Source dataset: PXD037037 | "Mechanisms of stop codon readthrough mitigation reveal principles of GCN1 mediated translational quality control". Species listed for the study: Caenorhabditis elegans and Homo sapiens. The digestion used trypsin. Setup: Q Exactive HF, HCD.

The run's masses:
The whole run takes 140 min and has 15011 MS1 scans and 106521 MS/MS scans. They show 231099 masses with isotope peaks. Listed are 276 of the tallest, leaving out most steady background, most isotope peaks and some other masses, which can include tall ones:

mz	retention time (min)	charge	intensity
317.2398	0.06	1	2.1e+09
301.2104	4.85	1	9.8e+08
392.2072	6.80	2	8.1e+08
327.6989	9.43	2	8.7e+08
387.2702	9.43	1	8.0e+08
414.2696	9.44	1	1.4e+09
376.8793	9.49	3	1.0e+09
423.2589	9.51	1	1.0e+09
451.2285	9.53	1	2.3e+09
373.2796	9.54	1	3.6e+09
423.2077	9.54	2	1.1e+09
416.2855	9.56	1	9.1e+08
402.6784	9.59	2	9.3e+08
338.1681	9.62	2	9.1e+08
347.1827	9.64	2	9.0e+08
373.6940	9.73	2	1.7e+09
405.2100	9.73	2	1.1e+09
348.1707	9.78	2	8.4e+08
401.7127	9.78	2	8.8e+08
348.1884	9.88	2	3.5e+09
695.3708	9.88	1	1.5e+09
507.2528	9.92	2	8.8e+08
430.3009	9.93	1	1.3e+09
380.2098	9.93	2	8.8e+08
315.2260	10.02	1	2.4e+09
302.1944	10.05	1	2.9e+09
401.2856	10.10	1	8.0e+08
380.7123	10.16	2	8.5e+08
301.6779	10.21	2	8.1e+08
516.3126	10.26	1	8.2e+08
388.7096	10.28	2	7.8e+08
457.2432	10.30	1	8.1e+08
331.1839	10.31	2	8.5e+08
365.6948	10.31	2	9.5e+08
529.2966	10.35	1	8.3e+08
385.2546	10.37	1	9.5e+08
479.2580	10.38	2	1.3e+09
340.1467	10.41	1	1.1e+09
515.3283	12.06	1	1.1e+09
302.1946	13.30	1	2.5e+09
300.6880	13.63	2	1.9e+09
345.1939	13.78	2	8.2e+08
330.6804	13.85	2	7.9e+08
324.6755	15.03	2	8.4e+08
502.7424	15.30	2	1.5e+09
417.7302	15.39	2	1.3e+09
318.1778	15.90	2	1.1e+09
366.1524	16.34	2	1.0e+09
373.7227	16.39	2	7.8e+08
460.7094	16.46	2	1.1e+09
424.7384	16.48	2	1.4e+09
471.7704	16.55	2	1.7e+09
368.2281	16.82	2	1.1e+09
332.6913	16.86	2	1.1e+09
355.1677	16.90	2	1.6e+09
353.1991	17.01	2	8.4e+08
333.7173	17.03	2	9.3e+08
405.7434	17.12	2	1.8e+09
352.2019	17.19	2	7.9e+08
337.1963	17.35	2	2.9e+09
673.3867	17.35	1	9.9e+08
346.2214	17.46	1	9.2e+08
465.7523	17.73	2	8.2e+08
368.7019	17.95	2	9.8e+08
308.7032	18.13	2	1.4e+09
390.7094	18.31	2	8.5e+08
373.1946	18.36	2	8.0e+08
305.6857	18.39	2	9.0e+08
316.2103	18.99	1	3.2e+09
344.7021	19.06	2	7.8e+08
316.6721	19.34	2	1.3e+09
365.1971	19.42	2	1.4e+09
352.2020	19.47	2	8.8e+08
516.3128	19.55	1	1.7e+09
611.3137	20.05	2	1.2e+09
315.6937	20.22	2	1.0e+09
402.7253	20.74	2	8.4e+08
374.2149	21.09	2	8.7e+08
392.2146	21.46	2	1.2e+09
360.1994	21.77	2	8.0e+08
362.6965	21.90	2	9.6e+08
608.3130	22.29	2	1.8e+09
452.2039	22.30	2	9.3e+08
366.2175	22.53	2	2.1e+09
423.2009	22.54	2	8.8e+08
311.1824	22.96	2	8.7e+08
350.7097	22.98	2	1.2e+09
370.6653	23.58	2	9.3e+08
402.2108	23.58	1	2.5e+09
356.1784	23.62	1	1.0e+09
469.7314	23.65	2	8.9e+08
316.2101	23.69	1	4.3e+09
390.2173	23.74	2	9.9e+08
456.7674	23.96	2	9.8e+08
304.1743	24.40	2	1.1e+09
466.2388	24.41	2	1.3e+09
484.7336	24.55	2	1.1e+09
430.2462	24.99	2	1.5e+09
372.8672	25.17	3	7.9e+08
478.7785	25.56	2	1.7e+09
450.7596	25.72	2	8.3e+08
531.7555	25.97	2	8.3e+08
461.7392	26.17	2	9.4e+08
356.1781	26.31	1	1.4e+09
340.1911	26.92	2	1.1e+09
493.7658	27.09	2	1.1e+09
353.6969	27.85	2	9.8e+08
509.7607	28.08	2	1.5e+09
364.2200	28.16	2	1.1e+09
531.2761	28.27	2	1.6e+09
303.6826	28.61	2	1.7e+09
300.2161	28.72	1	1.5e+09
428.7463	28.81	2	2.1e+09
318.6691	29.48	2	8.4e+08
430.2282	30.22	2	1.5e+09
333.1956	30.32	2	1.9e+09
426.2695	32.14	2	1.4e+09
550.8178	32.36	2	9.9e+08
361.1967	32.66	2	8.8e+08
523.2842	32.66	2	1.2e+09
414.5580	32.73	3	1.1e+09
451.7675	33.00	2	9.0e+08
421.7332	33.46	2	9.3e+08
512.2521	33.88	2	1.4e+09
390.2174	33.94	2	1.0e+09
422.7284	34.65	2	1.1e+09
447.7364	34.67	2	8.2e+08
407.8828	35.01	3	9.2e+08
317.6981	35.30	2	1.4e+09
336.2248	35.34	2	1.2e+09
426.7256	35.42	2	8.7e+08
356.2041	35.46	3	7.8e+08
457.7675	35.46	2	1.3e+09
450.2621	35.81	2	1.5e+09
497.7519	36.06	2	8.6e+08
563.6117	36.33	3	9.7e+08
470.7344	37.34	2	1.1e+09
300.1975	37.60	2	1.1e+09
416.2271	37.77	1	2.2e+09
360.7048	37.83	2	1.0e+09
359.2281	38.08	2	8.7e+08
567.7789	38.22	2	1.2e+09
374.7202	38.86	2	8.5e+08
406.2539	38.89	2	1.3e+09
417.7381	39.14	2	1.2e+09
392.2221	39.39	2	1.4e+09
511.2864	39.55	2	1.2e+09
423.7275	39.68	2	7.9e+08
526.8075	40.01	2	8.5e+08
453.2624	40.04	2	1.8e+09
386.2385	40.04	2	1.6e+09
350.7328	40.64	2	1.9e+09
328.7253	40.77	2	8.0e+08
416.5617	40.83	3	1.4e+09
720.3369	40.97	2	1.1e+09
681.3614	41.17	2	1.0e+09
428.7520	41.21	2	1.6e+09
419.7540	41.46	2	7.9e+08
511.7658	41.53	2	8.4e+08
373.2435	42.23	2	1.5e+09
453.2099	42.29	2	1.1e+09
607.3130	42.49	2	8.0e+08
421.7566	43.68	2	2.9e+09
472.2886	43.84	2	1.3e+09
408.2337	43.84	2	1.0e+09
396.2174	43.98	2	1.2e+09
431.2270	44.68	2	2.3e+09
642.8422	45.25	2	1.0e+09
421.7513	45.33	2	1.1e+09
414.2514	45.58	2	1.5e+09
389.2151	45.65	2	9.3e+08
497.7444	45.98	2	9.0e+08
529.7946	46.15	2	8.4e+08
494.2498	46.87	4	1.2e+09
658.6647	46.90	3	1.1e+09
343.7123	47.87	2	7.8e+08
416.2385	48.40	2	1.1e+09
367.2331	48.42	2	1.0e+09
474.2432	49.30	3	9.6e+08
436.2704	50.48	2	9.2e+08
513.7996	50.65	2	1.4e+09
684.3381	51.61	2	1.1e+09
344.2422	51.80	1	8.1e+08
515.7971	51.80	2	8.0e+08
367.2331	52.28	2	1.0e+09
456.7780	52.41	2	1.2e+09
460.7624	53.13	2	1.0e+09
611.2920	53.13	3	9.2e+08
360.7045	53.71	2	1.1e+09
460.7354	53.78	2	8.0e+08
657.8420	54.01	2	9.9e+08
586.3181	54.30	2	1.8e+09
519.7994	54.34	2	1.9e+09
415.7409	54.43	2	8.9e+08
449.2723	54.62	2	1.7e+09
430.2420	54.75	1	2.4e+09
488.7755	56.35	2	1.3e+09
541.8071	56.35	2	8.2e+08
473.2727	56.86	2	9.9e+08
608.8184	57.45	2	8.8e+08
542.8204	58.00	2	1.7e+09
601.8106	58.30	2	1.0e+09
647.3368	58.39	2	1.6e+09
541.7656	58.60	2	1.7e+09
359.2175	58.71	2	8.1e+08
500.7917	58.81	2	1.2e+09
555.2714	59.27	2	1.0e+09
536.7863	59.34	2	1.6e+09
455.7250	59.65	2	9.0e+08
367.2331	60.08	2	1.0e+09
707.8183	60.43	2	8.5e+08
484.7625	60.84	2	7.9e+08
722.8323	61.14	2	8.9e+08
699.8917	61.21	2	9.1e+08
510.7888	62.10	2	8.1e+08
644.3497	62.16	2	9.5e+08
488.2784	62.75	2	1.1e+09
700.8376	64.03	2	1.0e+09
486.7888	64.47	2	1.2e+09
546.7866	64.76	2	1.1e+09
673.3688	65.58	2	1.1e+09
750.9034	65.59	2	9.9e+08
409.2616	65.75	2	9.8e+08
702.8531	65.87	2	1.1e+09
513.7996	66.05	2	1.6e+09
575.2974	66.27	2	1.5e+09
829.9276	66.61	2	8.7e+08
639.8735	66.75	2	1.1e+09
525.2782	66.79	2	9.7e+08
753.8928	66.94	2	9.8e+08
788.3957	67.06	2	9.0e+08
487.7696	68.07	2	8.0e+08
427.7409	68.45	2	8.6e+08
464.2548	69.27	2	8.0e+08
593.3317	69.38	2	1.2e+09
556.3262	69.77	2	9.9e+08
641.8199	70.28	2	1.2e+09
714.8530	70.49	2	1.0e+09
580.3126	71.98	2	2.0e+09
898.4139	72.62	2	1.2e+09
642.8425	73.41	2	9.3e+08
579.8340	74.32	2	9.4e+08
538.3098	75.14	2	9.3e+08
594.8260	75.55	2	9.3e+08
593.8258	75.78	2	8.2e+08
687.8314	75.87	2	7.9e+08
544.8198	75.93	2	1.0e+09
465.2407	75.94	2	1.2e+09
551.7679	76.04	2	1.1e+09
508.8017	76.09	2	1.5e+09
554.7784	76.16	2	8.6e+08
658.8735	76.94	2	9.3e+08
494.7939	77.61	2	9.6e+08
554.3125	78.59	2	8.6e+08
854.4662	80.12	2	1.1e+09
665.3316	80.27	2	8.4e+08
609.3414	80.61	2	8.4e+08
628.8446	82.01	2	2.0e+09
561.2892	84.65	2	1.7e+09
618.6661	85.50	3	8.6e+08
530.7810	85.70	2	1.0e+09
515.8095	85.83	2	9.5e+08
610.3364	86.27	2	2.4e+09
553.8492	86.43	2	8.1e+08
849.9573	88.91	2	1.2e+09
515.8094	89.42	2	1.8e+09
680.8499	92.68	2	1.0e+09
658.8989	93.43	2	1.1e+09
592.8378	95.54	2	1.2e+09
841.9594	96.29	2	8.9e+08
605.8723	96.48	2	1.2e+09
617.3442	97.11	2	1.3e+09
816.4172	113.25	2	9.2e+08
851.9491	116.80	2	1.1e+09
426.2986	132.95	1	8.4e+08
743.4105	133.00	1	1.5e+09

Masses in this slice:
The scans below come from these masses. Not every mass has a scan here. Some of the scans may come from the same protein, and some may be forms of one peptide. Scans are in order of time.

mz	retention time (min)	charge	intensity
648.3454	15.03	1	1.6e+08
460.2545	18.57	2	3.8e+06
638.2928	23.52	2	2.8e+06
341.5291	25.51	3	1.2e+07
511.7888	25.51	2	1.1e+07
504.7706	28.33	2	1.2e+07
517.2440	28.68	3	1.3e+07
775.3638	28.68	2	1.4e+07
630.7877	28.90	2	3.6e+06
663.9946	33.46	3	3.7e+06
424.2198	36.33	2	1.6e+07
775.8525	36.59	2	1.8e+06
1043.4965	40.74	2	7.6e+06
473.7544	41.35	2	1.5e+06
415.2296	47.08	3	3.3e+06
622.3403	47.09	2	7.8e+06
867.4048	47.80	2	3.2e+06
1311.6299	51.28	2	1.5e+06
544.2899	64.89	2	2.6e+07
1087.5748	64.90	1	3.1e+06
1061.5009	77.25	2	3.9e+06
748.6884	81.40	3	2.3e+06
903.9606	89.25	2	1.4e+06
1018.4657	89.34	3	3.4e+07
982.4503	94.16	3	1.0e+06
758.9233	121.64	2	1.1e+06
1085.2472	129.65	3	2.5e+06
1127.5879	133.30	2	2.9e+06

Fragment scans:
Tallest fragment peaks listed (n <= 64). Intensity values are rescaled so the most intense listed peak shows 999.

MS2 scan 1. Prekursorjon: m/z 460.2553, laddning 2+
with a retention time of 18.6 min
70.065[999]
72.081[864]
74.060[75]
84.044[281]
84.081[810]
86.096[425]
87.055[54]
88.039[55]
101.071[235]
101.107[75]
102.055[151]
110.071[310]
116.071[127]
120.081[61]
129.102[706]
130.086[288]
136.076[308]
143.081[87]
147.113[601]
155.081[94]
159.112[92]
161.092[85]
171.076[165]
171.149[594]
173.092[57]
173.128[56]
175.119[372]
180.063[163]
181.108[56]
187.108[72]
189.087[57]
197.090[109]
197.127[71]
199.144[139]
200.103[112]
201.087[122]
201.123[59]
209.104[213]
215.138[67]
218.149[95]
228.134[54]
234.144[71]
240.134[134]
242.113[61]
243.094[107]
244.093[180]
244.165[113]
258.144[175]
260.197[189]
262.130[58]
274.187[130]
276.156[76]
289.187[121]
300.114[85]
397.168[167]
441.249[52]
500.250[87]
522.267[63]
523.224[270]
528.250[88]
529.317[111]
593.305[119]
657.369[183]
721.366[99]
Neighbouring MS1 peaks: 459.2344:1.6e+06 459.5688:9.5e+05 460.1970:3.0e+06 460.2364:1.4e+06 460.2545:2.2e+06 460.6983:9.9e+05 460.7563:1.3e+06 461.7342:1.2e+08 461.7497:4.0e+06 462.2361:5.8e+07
Call: VVQATM[+15.9949]VR
Confidence: 0.99
From: E3 ubiquitin-protein ligase HERC2 (HERC2, O95714, Homo sapiens)
Peak labels: imm V = 72.081; imm T = 74.060; imm Q-NH3 = 84.044; imm Q = 101.071; a_2 = 171.149; y_1 = 175.119; b_2 = 199.144; y_2 = 274.187; y_4 = 522.267; y_5 = 593.305; y_6-CH4SO = 657.369; y_6 = 721.366

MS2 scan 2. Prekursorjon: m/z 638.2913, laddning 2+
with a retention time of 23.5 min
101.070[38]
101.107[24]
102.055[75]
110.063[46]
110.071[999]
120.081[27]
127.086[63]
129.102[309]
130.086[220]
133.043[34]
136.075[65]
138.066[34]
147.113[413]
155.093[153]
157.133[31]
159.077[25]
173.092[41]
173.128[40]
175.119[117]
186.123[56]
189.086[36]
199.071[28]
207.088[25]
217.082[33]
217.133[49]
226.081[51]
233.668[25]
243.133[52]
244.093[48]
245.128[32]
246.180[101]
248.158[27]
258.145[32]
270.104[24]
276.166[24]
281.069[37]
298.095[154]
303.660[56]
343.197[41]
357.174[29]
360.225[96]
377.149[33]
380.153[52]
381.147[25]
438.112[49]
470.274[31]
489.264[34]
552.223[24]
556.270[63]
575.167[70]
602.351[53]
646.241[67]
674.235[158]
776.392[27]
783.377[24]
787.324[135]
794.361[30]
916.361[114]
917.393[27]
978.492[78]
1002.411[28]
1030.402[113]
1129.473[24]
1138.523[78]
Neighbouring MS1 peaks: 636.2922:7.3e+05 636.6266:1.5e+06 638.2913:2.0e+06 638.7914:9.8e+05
Call: HC[+57.0215]NM[+31.9898]VLENVK
Confidence: 0.90
From: Small nuclear ribonucleoprotein Sm D2 (SNRPD2, P62316, Homo sapiens) (or a close relative)
Peak labels: imm K = 101.107; imm E = 102.055; imm H = 110.071; y_1-H2O = 129.102; y_1-NH3 = 130.086; imm C(cam) = 133.043; y_1 = 147.113; int(EN-H2O) = 226.081; int(LE) = 243.133; int(EN) = 244.093; y_2 = 246.180; a_2 = 270.104; b_2 = 298.095; y_3-NH3 = 343.197; int(LEN) = 357.174; y_3 = 360.225; int(NM[+31.9898]V) = 377.149; int(C[+57.0215]NM[+31.9898]) = 438.112; y_4 = 489.264; b_4 = 575.167; y_5 = 602.351; a_5 = 646.241; b_5 = 674.235; b_6 = 787.324; b_7 = 916.361; y_8 = 978.492; a_8 = 1002.411; b_8 = 1030.402; b_9 = 1129.473; y_9 = 1138.523

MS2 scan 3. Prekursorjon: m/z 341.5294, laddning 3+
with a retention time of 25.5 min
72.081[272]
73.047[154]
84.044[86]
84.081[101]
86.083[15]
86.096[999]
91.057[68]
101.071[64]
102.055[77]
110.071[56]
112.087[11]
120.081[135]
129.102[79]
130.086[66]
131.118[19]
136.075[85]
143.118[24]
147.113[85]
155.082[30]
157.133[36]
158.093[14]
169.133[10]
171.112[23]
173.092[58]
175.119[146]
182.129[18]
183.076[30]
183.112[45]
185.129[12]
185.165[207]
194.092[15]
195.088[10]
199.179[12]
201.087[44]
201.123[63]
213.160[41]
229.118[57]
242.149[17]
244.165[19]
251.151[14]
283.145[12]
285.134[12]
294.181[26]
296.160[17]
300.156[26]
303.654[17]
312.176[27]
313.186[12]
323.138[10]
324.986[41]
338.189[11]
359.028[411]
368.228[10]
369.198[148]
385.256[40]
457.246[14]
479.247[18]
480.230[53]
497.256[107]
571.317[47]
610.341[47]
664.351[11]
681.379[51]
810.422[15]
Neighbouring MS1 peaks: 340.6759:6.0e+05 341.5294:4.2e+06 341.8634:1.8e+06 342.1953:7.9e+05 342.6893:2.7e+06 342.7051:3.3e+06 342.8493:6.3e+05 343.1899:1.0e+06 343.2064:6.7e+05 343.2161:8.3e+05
Call: LVEALQGHR
Confidence: 0.99
From: E3 ubiquitin-protein ligase HERC2 (HERC2, O95714, Homo sapiens)
Peak labels: imm V = 72.081; imm E-H2O = 84.044; imm L/I = 86.096; imm Q = 101.071; imm E = 102.055; imm H = 110.071; imm R-NH3 = 112.087; int(AL-CO) = 157.133; y_1-NH3 = 158.093; int(EA-CO) = 173.092; y_1 = 175.119; int(EA-H2O) = 183.076; int(AL) = 185.129; a_2 = 185.165; int(GH) = 195.088; int(EA) = 201.087; int(VE-CO) = 201.123; b_2 = 213.160; int(VE) = 229.118; int(LQ) = 242.149; int(VEA) = 300.156; y_2 = 312.176; int(ALQ) = 313.186; y_3 = 369.198; y_4-H2O = 479.247; y_4-NH3 = 480.230; y_4 = 497.256; y_5 = 610.341; y_6-NH3 = 664.351; y_6 = 681.379; y_7 = 810.422

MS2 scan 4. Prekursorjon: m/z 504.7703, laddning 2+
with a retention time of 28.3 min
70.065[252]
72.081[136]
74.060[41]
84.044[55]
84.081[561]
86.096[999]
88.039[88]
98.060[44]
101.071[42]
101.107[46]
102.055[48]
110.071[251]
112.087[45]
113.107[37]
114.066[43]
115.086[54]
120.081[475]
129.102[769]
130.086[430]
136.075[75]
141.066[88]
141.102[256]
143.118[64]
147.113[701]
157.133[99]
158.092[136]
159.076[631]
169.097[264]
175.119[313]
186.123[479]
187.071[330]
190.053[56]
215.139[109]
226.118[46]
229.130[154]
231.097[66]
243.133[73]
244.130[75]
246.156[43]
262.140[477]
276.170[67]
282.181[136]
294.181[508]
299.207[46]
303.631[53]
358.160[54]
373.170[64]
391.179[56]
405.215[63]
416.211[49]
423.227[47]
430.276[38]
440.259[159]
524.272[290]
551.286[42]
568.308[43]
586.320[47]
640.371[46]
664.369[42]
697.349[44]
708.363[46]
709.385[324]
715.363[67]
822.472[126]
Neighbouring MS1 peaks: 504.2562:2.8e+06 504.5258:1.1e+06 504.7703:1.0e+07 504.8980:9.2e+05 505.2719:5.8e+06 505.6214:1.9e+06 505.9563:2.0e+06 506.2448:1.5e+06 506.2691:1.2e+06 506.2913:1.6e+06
Call: DALK[+57.0215]TEFK
Confidence: 0.90
From: ATP synthase subunit epsilon-like protein, mitochondrial (ATP5F1EP2, Q5VTU8, Homo sapiens) (or a close relative)
Peak labels: imm T = 74.060; imm E-H2O = 84.044; imm K-NH3 = 84.081; imm L/I = 86.096; a_1 = 88.039; imm K = 101.107; imm E = 102.055; imm F = 120.081; y_1-H2O = 129.102; y_1-NH3 = 130.086; y_1 = 147.113; a_2 = 159.076; b_2 = 187.071; int(TE) = 231.097; y_2-H2O = 276.170; y_2 = 294.181; int(LK[+57.0215]) = 299.207; y_3-H2O = 405.215; int(K[+57.0215]TE) = 416.211; y_3 = 423.227; y_4 = 524.272; b_5-H2O = 568.308; b_5 = 586.320; b_6-H2O = 697.349; y_5 = 709.385; b_6 = 715.363; y_6 = 822.472

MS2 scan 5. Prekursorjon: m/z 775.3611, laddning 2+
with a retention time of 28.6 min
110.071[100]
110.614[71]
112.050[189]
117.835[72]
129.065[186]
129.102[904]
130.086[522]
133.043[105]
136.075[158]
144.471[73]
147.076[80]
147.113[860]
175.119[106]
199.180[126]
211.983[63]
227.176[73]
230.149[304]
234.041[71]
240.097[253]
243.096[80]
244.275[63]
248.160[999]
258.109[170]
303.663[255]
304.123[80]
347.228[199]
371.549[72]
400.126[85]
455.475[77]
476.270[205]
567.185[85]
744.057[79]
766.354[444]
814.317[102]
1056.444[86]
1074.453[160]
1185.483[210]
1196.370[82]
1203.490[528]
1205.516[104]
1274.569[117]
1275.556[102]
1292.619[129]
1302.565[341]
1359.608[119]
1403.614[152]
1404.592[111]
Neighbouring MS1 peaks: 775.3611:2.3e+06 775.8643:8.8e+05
Call: EQC[+57.0215]EERIEEVTK
Confidence: 0.90
From: Golgi membrane protein 1 (GOLM1, Q8NBJ4, Homo sapiens)
Peak labels: y_1-H2O = 129.102; y_1-NH3 = 130.086; imm C(cam) = 133.043; y_1 = 147.113; y_2-H2O = 230.149; b_2-H2O = 240.097; y_2 = 248.160; b_2 = 258.109; y_3 = 347.228; b_3-H2O = 400.126; y_4 = 476.270; precursor-H2O^2 = 766.354; b_6-H2O = 814.317; b_8-H2O = 1056.444; b_8 = 1074.453; b_9-H2O = 1185.483; b_9 = 1203.490; a_10 = 1274.569; y_10 = 1292.619; b_10 = 1302.565; b_11 = 1403.614

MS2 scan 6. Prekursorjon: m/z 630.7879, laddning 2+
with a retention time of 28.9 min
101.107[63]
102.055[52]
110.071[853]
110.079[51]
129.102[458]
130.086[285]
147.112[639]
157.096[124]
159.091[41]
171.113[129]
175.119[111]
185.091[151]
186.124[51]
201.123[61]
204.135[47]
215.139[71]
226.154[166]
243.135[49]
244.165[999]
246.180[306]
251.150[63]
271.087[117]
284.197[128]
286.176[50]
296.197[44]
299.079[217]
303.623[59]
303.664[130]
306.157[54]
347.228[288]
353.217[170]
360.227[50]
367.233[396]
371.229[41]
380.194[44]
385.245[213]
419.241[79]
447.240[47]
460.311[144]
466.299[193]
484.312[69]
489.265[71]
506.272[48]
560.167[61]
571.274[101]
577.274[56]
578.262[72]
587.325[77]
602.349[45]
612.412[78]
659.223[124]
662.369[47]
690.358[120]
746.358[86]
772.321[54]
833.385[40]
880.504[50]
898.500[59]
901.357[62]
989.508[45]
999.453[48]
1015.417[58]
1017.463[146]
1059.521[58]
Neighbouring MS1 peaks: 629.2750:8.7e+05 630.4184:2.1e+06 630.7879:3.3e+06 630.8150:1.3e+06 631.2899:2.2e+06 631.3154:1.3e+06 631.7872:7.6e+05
Call: HC[+57.0215]N[+0.9840]M[+15.9949]VLENVK
Confidence: 0.30
From: Small nuclear ribonucleoprotein Sm D2 (SNRPD2, P62316, Homo sapiens) (or a close relative), if the peptide is right
Peak labels: imm K = 101.107; imm E = 102.055; imm H = 110.071; y_1-H2O = 129.102; y_1-NH3 = 130.086; y_1 = 147.112; y_2 = 246.180; y_3 = 360.227; y_4 = 489.265; b_4 = 560.167; y_5 = 602.349; b_5 = 659.223; b_6 = 772.321; b_7 = 901.357; b_8 = 1015.417; y_9-CH4SO = 1059.521

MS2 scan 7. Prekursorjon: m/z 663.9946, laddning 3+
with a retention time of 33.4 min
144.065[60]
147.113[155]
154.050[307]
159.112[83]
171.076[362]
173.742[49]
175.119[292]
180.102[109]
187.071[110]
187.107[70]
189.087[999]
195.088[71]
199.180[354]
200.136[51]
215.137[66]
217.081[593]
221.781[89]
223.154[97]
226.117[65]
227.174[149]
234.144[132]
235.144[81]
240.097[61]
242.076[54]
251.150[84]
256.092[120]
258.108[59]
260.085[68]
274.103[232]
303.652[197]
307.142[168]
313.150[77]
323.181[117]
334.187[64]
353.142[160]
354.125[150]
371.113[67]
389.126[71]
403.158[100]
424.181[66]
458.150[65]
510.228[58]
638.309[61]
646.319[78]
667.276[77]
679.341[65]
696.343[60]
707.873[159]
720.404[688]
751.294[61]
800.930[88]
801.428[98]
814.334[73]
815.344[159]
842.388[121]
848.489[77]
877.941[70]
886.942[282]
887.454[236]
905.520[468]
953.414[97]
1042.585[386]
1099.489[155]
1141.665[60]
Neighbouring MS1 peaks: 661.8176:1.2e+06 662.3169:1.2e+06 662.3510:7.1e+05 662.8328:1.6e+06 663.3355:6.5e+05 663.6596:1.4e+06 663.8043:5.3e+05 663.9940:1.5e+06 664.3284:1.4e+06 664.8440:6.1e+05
Call: unknown

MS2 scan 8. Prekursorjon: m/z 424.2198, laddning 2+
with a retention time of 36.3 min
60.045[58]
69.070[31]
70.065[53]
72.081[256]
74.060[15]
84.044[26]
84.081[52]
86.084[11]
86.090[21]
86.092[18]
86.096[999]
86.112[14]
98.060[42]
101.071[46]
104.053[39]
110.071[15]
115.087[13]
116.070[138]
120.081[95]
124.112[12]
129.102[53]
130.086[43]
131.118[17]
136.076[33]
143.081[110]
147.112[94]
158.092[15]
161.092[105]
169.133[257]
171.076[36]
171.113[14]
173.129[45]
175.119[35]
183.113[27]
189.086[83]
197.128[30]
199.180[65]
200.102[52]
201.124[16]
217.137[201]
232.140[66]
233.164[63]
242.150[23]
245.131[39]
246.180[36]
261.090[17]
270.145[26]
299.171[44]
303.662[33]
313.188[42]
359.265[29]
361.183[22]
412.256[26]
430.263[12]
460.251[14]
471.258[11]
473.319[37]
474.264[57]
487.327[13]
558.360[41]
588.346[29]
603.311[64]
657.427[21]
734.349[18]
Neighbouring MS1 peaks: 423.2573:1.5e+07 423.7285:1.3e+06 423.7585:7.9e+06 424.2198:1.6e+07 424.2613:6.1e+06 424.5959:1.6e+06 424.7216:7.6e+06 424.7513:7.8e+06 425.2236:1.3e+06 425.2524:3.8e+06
Call: IMELEGR
Confidence: 0.99
From: Golgi membrane protein 1 (GOLM1, Q8NBJ4, Homo sapiens)
Peak labels: imm E-H2O = 84.044; imm L/I = 86.096; imm M = 104.053; y_1-NH3 = 158.092; y_1 = 175.119; a_2 = 217.137; y_2 = 232.140; b_2 = 245.131; y_3 = 361.183; y_4 = 474.264; y_5 = 603.311; y_6 = 734.349

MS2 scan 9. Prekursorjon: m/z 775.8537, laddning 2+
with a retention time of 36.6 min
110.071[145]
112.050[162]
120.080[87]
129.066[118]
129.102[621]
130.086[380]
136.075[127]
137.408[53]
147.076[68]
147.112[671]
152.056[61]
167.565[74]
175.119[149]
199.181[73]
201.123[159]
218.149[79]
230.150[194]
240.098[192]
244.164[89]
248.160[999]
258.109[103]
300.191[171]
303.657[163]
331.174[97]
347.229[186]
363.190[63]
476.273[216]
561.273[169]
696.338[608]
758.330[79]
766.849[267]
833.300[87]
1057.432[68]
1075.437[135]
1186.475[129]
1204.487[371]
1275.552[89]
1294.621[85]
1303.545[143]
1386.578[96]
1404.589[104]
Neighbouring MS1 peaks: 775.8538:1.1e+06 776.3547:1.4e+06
Call: not identified

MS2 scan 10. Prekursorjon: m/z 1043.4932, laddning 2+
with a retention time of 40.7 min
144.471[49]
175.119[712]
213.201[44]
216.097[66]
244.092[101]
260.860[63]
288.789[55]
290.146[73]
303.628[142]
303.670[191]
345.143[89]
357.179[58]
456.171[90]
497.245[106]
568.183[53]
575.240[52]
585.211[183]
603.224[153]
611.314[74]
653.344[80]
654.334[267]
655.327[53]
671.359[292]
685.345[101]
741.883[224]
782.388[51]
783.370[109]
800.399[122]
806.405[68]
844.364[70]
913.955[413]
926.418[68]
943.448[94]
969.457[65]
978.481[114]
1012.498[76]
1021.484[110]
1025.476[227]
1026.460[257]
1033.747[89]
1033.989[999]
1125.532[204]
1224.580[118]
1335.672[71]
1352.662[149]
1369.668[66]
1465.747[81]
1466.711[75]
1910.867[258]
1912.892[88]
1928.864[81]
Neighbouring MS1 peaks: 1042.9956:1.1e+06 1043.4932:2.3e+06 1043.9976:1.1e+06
Call: EETNEIQVVNEEPQRDR via the M+1 peak
Confidence: 0.99
From: Golgi membrane protein 1 (GOLM1, Q8NBJ4, Homo sapiens)
Peak labels: y_1 = 175.119; int(TN) = 216.097; int(NE) = 244.092; y_2 = 290.146; int(NEI) = 357.179; b_4-H2O = 456.171; int(PQRD) = 497.245; b_5-H2O = 585.211; b_5 = 603.224; y_5-H2O = 653.344; y_5-NH3 = 654.334; y_5 = 671.359; y_11^2 = 685.345; y_12^2 = 741.883; y_6-H2O = 782.388; y_6-NH3 = 783.370; y_6 = 800.399; y_13^2 = 806.405; b_7 = 844.364; y_15^2 = 913.955; b_8-NH3 = 926.418; b_8 = 943.448; y_16-H2O^2 = 969.457; y_16^2 = 978.481; b_9-NH3 = 1025.476; y_8-NH3 = 1026.460; precursor-H2O^2 = 1033.989; y_9-NH3 = 1125.532; y_10-NH3 = 1224.580; y_11-NH3 = 1352.662; y_11 = 1369.668; y_12-NH3 = 1465.747; b_16 = 1910.867

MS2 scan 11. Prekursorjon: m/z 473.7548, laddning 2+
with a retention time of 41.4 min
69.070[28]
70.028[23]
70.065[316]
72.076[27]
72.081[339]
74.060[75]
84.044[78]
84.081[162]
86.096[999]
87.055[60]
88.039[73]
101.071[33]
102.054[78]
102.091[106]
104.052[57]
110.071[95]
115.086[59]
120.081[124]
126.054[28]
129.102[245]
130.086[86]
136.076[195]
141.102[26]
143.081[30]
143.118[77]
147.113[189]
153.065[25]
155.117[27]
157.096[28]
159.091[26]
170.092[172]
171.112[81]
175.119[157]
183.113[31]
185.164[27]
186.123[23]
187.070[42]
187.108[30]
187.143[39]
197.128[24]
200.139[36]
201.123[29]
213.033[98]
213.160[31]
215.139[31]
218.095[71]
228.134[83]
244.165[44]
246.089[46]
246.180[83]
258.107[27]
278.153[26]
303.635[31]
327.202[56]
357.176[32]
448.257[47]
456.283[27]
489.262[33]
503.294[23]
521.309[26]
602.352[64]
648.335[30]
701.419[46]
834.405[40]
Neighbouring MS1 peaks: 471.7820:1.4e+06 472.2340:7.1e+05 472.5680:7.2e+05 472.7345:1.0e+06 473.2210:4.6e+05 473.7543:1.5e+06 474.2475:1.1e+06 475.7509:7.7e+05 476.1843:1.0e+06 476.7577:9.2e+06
Against scan 2, this peptide measures about 329.07 Da lighter. Shared peaks include scan 2's y_1, y_2, y_4 and y_5. Moved by the same mass: that scan's b_4 to 246.089 (b_2 here).
Call: NMVLENVK
Confidence: 0.75
From: Small nuclear ribonucleoprotein Sm D2 (SNRPD2, P62316, Homo sapiens) (or a close relative), if the peptide is right
Peak labels: imm V = 72.081; imm E-H2O = 84.044; imm K-NH3 = 84.081; imm L/I = 86.096; a_1 = 87.055; imm E = 102.054; imm M = 104.052; y_1-H2O = 129.102; y_1-NH3 = 130.086; y_1 = 147.113; a_2 = 218.095; b_2 = 246.089; y_2 = 246.180; int(LEN) = 357.176; y_4 = 489.262; y_5 = 602.352; y_6 = 701.419

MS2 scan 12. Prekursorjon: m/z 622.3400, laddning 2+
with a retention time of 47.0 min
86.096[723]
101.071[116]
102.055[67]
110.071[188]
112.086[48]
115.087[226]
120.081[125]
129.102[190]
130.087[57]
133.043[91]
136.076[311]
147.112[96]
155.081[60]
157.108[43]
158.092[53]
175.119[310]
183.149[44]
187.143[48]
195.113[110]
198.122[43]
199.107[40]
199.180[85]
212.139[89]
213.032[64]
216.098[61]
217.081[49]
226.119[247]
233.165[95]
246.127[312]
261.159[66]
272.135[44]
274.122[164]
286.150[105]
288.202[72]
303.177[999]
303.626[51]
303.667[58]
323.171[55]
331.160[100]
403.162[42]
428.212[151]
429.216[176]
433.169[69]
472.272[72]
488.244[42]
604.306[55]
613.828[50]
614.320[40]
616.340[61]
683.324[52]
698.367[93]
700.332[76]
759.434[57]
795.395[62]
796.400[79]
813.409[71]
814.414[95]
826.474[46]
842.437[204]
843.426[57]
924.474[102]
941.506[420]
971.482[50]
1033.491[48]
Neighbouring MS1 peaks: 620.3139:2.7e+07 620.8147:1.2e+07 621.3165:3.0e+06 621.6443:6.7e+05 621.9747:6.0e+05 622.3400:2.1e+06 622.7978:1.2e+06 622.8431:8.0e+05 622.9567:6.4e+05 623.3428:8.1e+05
Call: RDTINLLDQR
Confidence: 0.90
From: Golgi membrane protein 1 (GOLM1, Q8NBJ4, Homo sapiens)
Peak labels: imm L/I = 86.096; imm Q = 101.071; imm R-NH3 = 112.086; y_1-H2O = 157.108; y_1-NH3 = 158.092; y_1 = 175.119; b_2 = 272.135; y_2-NH3 = 286.150; y_2 = 303.177; precursor-NH3^2 = 613.828; b_7 = 826.474; b_8-NH3 = 924.474; b_8 = 941.506

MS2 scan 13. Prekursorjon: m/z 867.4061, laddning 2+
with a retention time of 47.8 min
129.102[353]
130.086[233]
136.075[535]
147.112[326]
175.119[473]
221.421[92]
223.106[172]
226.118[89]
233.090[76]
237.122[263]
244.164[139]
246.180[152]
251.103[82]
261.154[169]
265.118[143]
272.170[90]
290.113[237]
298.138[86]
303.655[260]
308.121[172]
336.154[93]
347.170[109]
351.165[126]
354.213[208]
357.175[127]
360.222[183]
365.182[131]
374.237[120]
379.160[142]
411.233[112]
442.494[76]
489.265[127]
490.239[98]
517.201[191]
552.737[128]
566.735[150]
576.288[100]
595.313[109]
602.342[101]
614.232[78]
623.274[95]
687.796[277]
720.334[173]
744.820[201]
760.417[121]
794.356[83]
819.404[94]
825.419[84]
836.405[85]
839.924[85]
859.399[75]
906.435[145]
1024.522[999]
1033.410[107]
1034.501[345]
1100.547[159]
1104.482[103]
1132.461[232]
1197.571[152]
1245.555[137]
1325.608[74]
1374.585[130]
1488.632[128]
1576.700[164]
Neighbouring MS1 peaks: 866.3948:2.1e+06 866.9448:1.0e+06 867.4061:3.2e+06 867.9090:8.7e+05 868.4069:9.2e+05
Relative to scan 2, this peptide measures about 458.23 Da heavier. Shared peaks include that scan's y_1, y_2, y_3, y_4 and y_5. Shifted by that mass: scan 2's b_5 to 1132.461 (b_9 here), b_6 to 1245.555 (b_10 here), b_7 to 1374.585 (b_11 here), b_8 to 1488.632 (b_12 here).
Call: AFDRHC[+57.0215]N[+0.9840]MVLENVK
Confidence: 0.85
From: Small nuclear ribonucleoprotein Sm D2 (SNRPD2, P62316, Homo sapiens) (or a close relative)
Peak labels: y_1-H2O = 129.102; y_1-NH3 = 130.086; y_1 = 147.112; y_2 = 246.180; int(LEN) = 357.175; y_3 = 360.222; y_4 = 489.265; b_4 = 490.239; b_8^2 = 517.201; b_9^2 = 566.735; y_5 = 602.342; b_10^2 = 623.274; b_11^2 = 687.796; b_12^2 = 744.820; b_13^2 = 794.356; b_9 = 1132.461; b_10 = 1245.555; b_11 = 1374.585; b_12 = 1488.632

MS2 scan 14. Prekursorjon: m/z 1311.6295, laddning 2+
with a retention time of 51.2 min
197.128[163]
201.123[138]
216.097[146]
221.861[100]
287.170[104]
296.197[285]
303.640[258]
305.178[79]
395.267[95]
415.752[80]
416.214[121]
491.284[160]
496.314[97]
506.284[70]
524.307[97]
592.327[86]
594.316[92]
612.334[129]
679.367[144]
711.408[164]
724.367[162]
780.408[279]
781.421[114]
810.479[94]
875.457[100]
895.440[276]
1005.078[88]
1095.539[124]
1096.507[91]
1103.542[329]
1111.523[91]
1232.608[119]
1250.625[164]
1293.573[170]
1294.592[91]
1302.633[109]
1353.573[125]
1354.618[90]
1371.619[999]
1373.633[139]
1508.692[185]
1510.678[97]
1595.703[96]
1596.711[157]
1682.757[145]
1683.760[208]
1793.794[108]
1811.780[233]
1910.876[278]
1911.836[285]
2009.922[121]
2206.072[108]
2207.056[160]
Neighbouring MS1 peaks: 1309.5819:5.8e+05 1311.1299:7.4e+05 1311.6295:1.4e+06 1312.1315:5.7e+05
Call: LSSQPVVVESSHPYTDDTSTSGTVK via the M+1 peak
Confidence: 0.99
From: E3 ubiquitin-protein ligase HERC2 (HERC2, O95714, Homo sapiens)
Peak labels: int(PV) = 197.128; b_2 = 201.123; int(SQ) = 216.097; int(PVV) = 296.197; int(PVVV) = 395.267; b_4 = 416.214; y_5 = 491.284; int(PVVVE) = 524.307; y_6 = 592.327; b_6-H2O = 594.316; b_6 = 612.334; y_7 = 679.367; b_7 = 711.408; y_8 = 780.408; b_8 = 810.479; y_9 = 895.440; y_21^2 = 1103.542; y_11 = 1111.523; b_12-H2O = 1232.608; b_12 = 1250.625; precursor-NH3^2 = 1302.633; y_13-NH3 = 1354.618; y_13 = 1371.619; y_14 = 1508.692; y_15 = 1595.703; y_15 iso1 = 1596.711; y_16 = 1682.757; y_16 iso1 = 1683.760; y_17-H2O = 1793.794; y_17 = 1811.780; y_18 = 1910.876; y_19 = 2009.922; y_21 = 2206.072

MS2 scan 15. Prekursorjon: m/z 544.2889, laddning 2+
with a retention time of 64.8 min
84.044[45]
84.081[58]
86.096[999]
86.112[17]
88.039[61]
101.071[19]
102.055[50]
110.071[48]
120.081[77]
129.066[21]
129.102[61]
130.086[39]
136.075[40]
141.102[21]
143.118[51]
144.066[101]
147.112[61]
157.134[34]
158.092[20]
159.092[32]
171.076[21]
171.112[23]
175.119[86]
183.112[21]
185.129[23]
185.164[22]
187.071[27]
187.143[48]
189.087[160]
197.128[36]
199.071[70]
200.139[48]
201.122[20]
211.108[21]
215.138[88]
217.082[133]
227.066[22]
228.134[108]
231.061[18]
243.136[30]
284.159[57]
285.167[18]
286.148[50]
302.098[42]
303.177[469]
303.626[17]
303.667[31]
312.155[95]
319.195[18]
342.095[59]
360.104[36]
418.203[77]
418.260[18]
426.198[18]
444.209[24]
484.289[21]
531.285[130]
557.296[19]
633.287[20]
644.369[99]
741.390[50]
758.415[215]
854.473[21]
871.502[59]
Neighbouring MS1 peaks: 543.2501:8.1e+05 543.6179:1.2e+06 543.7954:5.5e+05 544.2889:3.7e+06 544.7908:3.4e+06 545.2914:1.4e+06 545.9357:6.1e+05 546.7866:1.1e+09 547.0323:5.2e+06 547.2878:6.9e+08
Call: DTINLLDQR
Confidence: 0.99
From: Golgi membrane protein 1 (GOLM1, Q8NBJ4, Homo sapiens)
Peak labels: imm Q-NH3 = 84.044; imm L/I = 86.096; a_1 = 88.039; imm Q = 101.071; y_1-NH3 = 158.092; y_1 = 175.119; int(TI-CO) = 187.143; a_2 = 189.087; int(TI-H2O) = 197.128; b_2-H2O = 199.071; int(IN-CO) = 200.139; int(TI) = 215.138; b_2 = 217.082; int(IN) = 228.134; y_2-H2O = 285.167; y_2-NH3 = 286.148; y_2 = 303.177; b_3-H2O = 312.155; y_3 = 418.203; b_4-H2O = 426.198; b_4 = 444.209; y_4 = 531.285; b_5 = 557.296; y_5 = 644.369; y_6-NH3 = 741.390; y_6 = 758.415; y_7-NH3 = 854.473; y_7 = 871.502

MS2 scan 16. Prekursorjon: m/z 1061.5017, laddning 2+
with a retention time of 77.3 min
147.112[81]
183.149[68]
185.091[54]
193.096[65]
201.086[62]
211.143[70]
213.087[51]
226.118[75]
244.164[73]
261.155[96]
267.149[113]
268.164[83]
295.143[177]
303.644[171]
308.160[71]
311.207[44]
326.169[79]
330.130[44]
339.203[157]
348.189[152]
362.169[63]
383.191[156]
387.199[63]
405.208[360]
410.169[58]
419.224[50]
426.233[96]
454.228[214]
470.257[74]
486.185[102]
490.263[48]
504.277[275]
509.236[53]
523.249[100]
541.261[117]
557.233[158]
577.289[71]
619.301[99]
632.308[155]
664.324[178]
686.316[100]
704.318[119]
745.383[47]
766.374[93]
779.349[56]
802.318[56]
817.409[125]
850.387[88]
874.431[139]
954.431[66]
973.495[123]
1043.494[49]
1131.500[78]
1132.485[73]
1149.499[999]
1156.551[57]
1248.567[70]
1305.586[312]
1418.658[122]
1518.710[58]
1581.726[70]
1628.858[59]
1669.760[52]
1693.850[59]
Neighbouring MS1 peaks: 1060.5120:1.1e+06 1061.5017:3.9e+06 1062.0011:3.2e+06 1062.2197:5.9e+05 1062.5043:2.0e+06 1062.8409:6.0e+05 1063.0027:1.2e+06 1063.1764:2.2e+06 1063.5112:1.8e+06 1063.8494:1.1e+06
Call: DPLGASYLGVPSDADSSAASNK
Confidence: 0.99
From: E3 ubiquitin-protein ligase HERC2 (HERC2, O95714, Homo sapiens)
Peak labels: y_1 = 147.112; int(PL-CO) = 183.149; a_2 = 185.091; int(PL) = 211.143; b_2 = 213.087; y_2 = 261.155; int(PLG) = 268.164; b_3-H2O = 308.160; b_3 = 326.169; int(PLGA) = 339.203; y_3 = 348.189; b_4 = 383.191; y_4 = 419.224; a_5 = 426.233; b_5 = 454.228; int(PSDAD) = 486.185; y_5 = 490.263; b_6-H2O = 523.249; b_6 = 541.261; y_6 = 577.289; y_7 = 664.324; b_7-H2O = 686.316; b_7 = 704.318; y_8 = 779.349; b_8 = 817.409; y_9 = 850.387; b_9 = 874.431; b_10 = 973.495; y_12-H2O = 1131.500; y_12 = 1149.499; y_13 = 1248.567; y_14 = 1305.586; y_15 = 1418.658; y_16 = 1581.726

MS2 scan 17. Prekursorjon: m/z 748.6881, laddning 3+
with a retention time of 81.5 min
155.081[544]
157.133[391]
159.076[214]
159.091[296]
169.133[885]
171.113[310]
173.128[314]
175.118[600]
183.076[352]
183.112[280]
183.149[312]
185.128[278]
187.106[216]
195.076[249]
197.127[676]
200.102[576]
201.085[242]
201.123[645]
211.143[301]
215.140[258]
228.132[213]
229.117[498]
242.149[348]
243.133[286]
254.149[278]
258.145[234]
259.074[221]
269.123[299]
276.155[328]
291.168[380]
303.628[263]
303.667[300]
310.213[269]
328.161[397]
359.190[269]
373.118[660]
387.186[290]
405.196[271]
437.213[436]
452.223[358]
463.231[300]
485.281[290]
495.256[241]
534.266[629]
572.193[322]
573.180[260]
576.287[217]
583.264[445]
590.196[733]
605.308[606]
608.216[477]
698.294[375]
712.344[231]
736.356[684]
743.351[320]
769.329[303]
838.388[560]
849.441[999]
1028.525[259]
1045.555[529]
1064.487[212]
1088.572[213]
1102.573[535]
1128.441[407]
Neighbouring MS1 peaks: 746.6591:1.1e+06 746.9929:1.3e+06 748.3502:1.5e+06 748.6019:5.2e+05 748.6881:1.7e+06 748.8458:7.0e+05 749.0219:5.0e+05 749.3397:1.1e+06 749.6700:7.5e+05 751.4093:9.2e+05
Call: QM[+15.9949]NMSPPPGNAGPVIMSIEEK via the M+1 peak
Confidence: 0.85
Other contenders: QMNM[+15.9949]SPPPGNAGPVIMSIEEK via the M+1 peak [0.05]
From: Polyadenylate-binding protein 2 (PABPN1, Q86U42, Homo sapiens) (or a close relative)
Peak labels under the best match: int(GPV) = 254.149; y_2-H2O = 258.145; b_2-NH3 = 259.074; int(PGN) = 269.123; y_2 = 276.155; int(PVI) = 310.213; b_3-NH3 = 373.118; y_3-H2O = 387.186; y_3 = 405.196; int(PPGNA) = 437.213; int(PPPGN) = 463.231; int(PPPGNA) = 534.266; b_5-H2O = 590.196; y_5 = 605.308; b_5 = 608.216; y_6 = 736.356; y_7 = 849.441; y_9-NH3 = 1028.525; y_9 = 1045.555; y_10 = 1102.573

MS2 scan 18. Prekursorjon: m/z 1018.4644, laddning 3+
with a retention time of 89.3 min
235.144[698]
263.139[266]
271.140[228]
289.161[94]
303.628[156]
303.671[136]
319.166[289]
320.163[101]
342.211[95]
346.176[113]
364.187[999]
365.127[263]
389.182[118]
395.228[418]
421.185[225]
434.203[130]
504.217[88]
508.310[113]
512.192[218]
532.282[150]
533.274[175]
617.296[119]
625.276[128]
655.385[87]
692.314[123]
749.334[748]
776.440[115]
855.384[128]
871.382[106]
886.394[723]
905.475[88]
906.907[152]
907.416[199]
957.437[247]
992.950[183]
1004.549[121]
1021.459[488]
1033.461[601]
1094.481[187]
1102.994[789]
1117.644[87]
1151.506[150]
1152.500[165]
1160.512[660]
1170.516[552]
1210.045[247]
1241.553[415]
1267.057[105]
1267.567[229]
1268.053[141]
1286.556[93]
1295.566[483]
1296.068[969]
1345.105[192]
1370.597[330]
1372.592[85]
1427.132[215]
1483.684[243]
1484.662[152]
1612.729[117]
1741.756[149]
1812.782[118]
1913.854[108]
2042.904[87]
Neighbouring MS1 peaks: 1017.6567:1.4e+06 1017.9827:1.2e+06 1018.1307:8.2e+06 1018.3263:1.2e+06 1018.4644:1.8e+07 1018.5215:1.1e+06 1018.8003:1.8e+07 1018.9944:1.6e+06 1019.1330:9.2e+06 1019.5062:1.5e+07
Call: SIYVGNVDYGATAEELEAHFHGC[+57.0215]GSVNR via the M+1 peak
Confidence: 0.90
From: Polyadenylate-binding protein 2 (PABPN1, Q86U42, Homo sapiens) (or a close relative)
Peak labels: int(YV-CO) = 235.144; int(YV) = 263.139; int(VGN) = 271.140; y_2 = 289.161; int(YVG) = 320.163; b_3-H2O = 346.176; b_3 = 364.187; int(YVGN) = 434.203; y_5 = 532.282; b_6-NH3 = 617.296; y_6 = 692.314; y_7 = 749.334; y_15^2 = 871.382; y_8 = 886.394; y_16^2 = 906.907; y_16^2 iso1 = 907.416; y_17^2 = 957.437; y_18^2 = 992.950; y_19^2 = 1021.459; y_9 = 1033.461; y_20-NH3^2 = 1094.481; y_20^2 = 1102.994; y_21-H2O^2 = 1151.506; y_10-H2O = 1152.500; y_21^2 = 1160.512; y_10 = 1170.516; y_22^2 = 1210.045; y_11 = 1241.553; y_23^2 = 1267.057; y_23^2 iso1 = 1267.567; y_24-H2O^2 = 1286.556; y_24^2 = 1295.566; y_24^2 iso1 = 1296.068; y_25^2 = 1345.105; y_12 = 1370.597; y_13 = 1483.684; y_14 = 1612.729; y_15 = 1741.756; y_17 = 1913.854

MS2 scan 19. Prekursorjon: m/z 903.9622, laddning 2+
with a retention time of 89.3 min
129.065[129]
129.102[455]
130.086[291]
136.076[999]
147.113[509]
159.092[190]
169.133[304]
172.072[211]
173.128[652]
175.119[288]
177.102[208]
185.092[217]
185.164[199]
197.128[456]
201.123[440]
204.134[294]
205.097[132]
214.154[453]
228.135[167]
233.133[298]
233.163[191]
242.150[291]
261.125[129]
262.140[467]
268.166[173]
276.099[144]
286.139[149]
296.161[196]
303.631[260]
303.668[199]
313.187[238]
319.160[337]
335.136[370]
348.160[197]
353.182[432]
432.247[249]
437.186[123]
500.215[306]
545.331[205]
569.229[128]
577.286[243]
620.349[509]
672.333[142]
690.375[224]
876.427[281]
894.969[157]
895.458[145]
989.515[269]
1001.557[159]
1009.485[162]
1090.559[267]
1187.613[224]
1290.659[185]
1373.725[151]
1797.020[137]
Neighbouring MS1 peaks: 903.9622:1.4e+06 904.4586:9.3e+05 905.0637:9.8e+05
Call: QLAGM[+15.9949]SLTIADLSEVDK
Confidence: 0.99
From: E3 ubiquitin-protein ligase HERC2 (HERC2, O95714, Homo sapiens)
Peak labels: y_1-H2O = 129.102; y_1-NH3 = 130.086; y_1 = 147.113; a_2 = 214.154; b_2 = 242.150; y_2 = 262.140; int(AGM[+15.9949]) = 276.099; b_3-NH3 = 296.161; b_3 = 313.187; int(M[+15.9949]SL) = 348.160; b_4-NH3 = 353.182; b_5-NH3 = 500.215; y_5 = 577.286; y_8 = 876.427; y_9 = 989.515; y_10 = 1090.559

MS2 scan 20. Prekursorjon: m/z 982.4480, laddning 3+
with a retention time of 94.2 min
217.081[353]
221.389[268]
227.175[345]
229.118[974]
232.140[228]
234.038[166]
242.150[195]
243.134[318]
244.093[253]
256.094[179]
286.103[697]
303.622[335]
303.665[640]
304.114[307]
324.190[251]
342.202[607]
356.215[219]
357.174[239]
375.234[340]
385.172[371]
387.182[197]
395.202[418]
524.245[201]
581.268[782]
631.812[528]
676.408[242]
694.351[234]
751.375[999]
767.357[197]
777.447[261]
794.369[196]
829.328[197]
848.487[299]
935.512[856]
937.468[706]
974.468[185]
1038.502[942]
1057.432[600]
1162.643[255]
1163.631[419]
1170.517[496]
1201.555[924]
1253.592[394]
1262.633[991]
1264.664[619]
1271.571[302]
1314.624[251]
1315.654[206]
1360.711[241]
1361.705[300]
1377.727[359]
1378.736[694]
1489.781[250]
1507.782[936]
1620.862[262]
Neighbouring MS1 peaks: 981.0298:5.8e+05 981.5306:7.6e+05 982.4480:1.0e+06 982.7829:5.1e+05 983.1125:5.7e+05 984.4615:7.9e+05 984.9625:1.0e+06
Call: DIAC[+57.0215]GSSHSAALTSSGELYTWGLGEYGR
Confidence: 0.99
From: E3 ubiquitin-protein ligase HERC2 (HERC2, O95714, Homo sapiens)
Peak labels: b_2 = 229.118; y_2 = 232.140; int(GLGE) = 357.174; y_3 = 395.202; y_4 = 524.245; y_5 = 581.268; y_6 = 694.351; y_7 = 751.375; y_14^2 = 794.369; y_8 = 937.468; y_9 = 1038.502; b_11 = 1057.432; b_12 = 1170.517; y_10 = 1201.555; b_13 = 1271.571; y_11 = 1314.624
Further peaks fit a co-eluting peptide: EVLLENTNLSATTSLSLR, charge 2, m/z 981.03; its peaks: b_3 = 342.202; y_3 = 375.234; y_7 = 777.447; y_8 = 848.487; y_9 = 935.512; y_11 = 1162.643; y_13 = 1377.727

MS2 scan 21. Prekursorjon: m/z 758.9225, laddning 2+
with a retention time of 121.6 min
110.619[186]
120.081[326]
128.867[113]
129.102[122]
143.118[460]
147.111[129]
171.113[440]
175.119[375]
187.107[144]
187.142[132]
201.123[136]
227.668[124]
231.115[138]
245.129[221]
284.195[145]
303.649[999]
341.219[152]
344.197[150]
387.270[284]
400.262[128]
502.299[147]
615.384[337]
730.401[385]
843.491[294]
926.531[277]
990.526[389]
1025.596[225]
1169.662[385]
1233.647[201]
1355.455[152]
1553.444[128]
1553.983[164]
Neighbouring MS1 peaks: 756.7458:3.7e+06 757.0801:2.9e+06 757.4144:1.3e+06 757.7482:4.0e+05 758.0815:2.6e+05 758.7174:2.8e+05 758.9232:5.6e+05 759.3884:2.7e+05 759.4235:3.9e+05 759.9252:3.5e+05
Call: GLLGSVM[+15.9949]LDLDVLR
Confidence: 0.99
From: Mitochondrial ribosome-associated GTPase 1 (MTG1, Q9BT17, Homo sapiens)
Peak labels: a_2 = 143.118; b_2 = 171.113; y_1 = 175.119; int(SV) = 187.107; b_3 = 284.195; b_4 = 341.219; y_3 = 387.270; y_4 = 502.299; y_5 = 615.384; y_6 = 730.401; y_7 = 843.491; y_8-CH4SO = 926.531; y_8 = 990.526; y_9-CH4SO = 1025.596; y_11 = 1233.647

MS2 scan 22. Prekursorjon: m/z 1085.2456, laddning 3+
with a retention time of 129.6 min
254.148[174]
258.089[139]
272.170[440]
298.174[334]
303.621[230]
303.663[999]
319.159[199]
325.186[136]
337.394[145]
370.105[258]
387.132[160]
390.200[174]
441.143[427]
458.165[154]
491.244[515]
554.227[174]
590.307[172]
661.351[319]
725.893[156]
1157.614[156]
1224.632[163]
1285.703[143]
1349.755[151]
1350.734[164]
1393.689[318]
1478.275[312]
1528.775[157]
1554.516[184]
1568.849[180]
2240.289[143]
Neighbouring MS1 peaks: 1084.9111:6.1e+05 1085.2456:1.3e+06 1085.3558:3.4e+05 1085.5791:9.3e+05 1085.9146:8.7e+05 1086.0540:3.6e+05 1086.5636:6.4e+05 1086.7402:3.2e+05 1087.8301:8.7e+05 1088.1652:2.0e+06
Call: VPTPC[+57.0215]EALATLRPVQLIGGEQTLFAVTADGK via the M+1 peak
Confidence: 0.90
From: E3 ubiquitin-protein ligase HERC2 (HERC2, O95714, Homo sapiens)
Peak labels: b_3 = 298.174; y_3 = 319.159; int(PVQ) = 325.186; int(PC[+57.0215]E) = 387.132; y_4 = 390.200; int(PC[+57.0215]EA) = 458.165; y_5 = 491.244; y_6 = 590.307; y_7 = 661.351; b_22-H2O^2 = 1157.614; y_26^2 = 1349.755; y_14 = 1393.689; y_28^2 = 1478.275

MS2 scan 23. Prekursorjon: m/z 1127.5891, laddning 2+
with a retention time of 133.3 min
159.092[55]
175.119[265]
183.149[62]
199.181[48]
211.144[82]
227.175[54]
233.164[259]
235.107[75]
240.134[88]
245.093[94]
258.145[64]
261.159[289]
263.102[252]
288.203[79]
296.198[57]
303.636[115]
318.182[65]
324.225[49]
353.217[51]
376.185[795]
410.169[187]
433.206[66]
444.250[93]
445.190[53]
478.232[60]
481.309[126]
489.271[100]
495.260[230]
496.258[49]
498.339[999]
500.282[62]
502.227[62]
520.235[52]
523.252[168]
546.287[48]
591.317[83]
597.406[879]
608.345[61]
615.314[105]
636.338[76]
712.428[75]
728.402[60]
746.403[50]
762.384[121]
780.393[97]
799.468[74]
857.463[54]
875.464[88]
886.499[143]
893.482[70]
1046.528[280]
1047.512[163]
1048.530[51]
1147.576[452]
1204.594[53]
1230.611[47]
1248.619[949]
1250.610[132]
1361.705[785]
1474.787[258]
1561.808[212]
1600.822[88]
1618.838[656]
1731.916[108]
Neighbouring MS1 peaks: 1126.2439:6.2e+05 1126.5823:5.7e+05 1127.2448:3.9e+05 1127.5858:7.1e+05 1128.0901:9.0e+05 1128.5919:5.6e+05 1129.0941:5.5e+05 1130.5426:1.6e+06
Call: LFDFLGSLLTTC[+57.0215]SSDVPLLR
Confidence: 0.99
From: E3 ubiquitin-protein ligase HERC2 (HERC2, O95714, Homo sapiens)
Peak labels: y_1 = 175.119; int(PL-CO) = 183.149; int(LL-CO) = 199.181; int(PL) = 211.144; int(LL) = 227.175; a_2 = 233.164; int(FD-CO) = 235.107; int(LGS-H2O) = 240.134; int(LGS) = 258.145; b_2 = 261.159; int(FD) = 263.102; y_2 = 288.203; int(FLG) = 318.182; int(PLL) = 324.225; b_3 = 376.185; int(FDF) = 410.169; int(DFLG) = 433.206; y_4-NH3 = 481.309; a_4 = 495.260; y_4 = 498.339; b_4 = 523.252; y_5 = 597.406; a_5 = 608.345; b_5 = 636.338; y_6 = 712.428; b_7-H2O = 762.384; b_7 = 780.393; y_7 = 799.468; y_16-H2O^2 = 857.463; b_8-H2O = 875.464; y_8 = 886.499; b_8 = 893.482; y_9 = 1046.528; y_10 = 1147.576; y_11-H2O = 1230.611; y_11 = 1248.619; y_12 = 1361.705; y_13 = 1474.787; y_14 = 1561.808; y_15-H2O = 1600.822; y_15 = 1618.838; y_16 = 1731.916

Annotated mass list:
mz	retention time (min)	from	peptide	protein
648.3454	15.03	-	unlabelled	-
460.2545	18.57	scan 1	VVQATM[+15.9949]VR	HERC2
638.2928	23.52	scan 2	HC[+57.0215]NM[+31.9898]VLENVK	SNRPD2 (or a close relative)
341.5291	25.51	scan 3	LVEALQGHR	HERC2
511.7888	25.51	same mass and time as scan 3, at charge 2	LVEALQGHR	HERC2
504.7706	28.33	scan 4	DALK[+57.0215]TEFK	ATP5F1EP2 (or a close relative)
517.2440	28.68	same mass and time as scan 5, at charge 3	EQC[+57.0215]EERIEEVTK	GOLM1
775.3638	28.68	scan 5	EQC[+57.0215]EERIEEVTK	GOLM1
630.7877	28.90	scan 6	HC[+57.0215]N[+0.9840]M[+15.9949]VLENVK (only a guess)	SNRPD2 (or a close relative), if the peptide is right
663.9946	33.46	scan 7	unlabelled	-
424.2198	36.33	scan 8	IMELEGR	GOLM1
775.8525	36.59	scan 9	unlabelled	-
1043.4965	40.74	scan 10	EETNEIQVVNEEPQRDR via the M+1 peak	GOLM1
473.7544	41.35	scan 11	NMVLENVK (uncertain)	SNRPD2 (or a close relative), if the peptide is right
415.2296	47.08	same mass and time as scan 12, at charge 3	RDTINLLDQR	GOLM1
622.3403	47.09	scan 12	RDTINLLDQR	GOLM1
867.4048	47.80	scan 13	AFDRHC[+57.0215]N[+0.9840]MVLENVK	SNRPD2 (or a close relative)
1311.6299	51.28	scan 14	LSSQPVVVESSHPYTDDTSTSGTVK via the M+1 peak	HERC2
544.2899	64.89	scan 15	DTINLLDQR	GOLM1
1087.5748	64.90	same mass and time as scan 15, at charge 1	DTINLLDQR	GOLM1
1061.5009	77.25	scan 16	DPLGASYLGVPSDADSSAASNK	HERC2
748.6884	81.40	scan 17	QM[+15.9949]NMSPPPGNAGPVIMSIEEK via the M+1 peak (site uncertain)	PABPN1 (or a close relative)
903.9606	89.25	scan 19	QLAGM[+15.9949]SLTIADLSEVDK	HERC2
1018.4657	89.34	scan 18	SIYVGNVDYGATAEELEAHFHGC[+57.0215]GSVNR via the M+1 peak	PABPN1 (or a close relative)
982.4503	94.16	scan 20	DIAC[+57.0215]GSSHSAALTSSGELYTWGLGEYGR	HERC2
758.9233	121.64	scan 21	GLLGSVM[+15.9949]LDLDVLR	MTG1
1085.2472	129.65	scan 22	VPTPC[+57.0215]EALATLRPVQLIGGEQTLFAVTADGK via the M+1 peak	HERC2
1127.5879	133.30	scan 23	LFDFLGSLLTTC[+57.0215]SSDVPLLR	HERC2

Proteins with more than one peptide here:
- Scans 1, 3, 14, 16, 19, 20, 22 and 23: 8 peptides of E3 ubiquitin-protein ligase HERC2 (HERC2, O95714, Homo sapiens). These scans cover residues 2100-2119, 3103-3130, 3345-3366, 3607-3631, 3975-4005, 4136-4144, 4403-4410 and 4561-4577 of its 4834 residues.
- Scans 2 and 13: 2 peptides of Small nuclear ribonucleoprotein Sm D2 (SNRPD2, P62316, Homo sapiens). These scans cover residues 58-71 of its 118 residues. Each could also come from a close relative. Scans 6 and 11 may belong here too.
- Scans 5, 8, 10, 12 and 15: 5 peptides of Golgi membrane protein 1 (GOLM1, Q8NBJ4, Homo sapiens). These scans cover residues 46-52, 168-179, 253-269 and 385-394 of its 401 residues.
- Scans 17 and 18: 2 peptides of Polyadenylate-binding protein 2 (PABPN1, Q86U42, Homo sapiens). These scans cover residues 146-166 and 173-200 of its 306 residues. Each could also come from a close relative.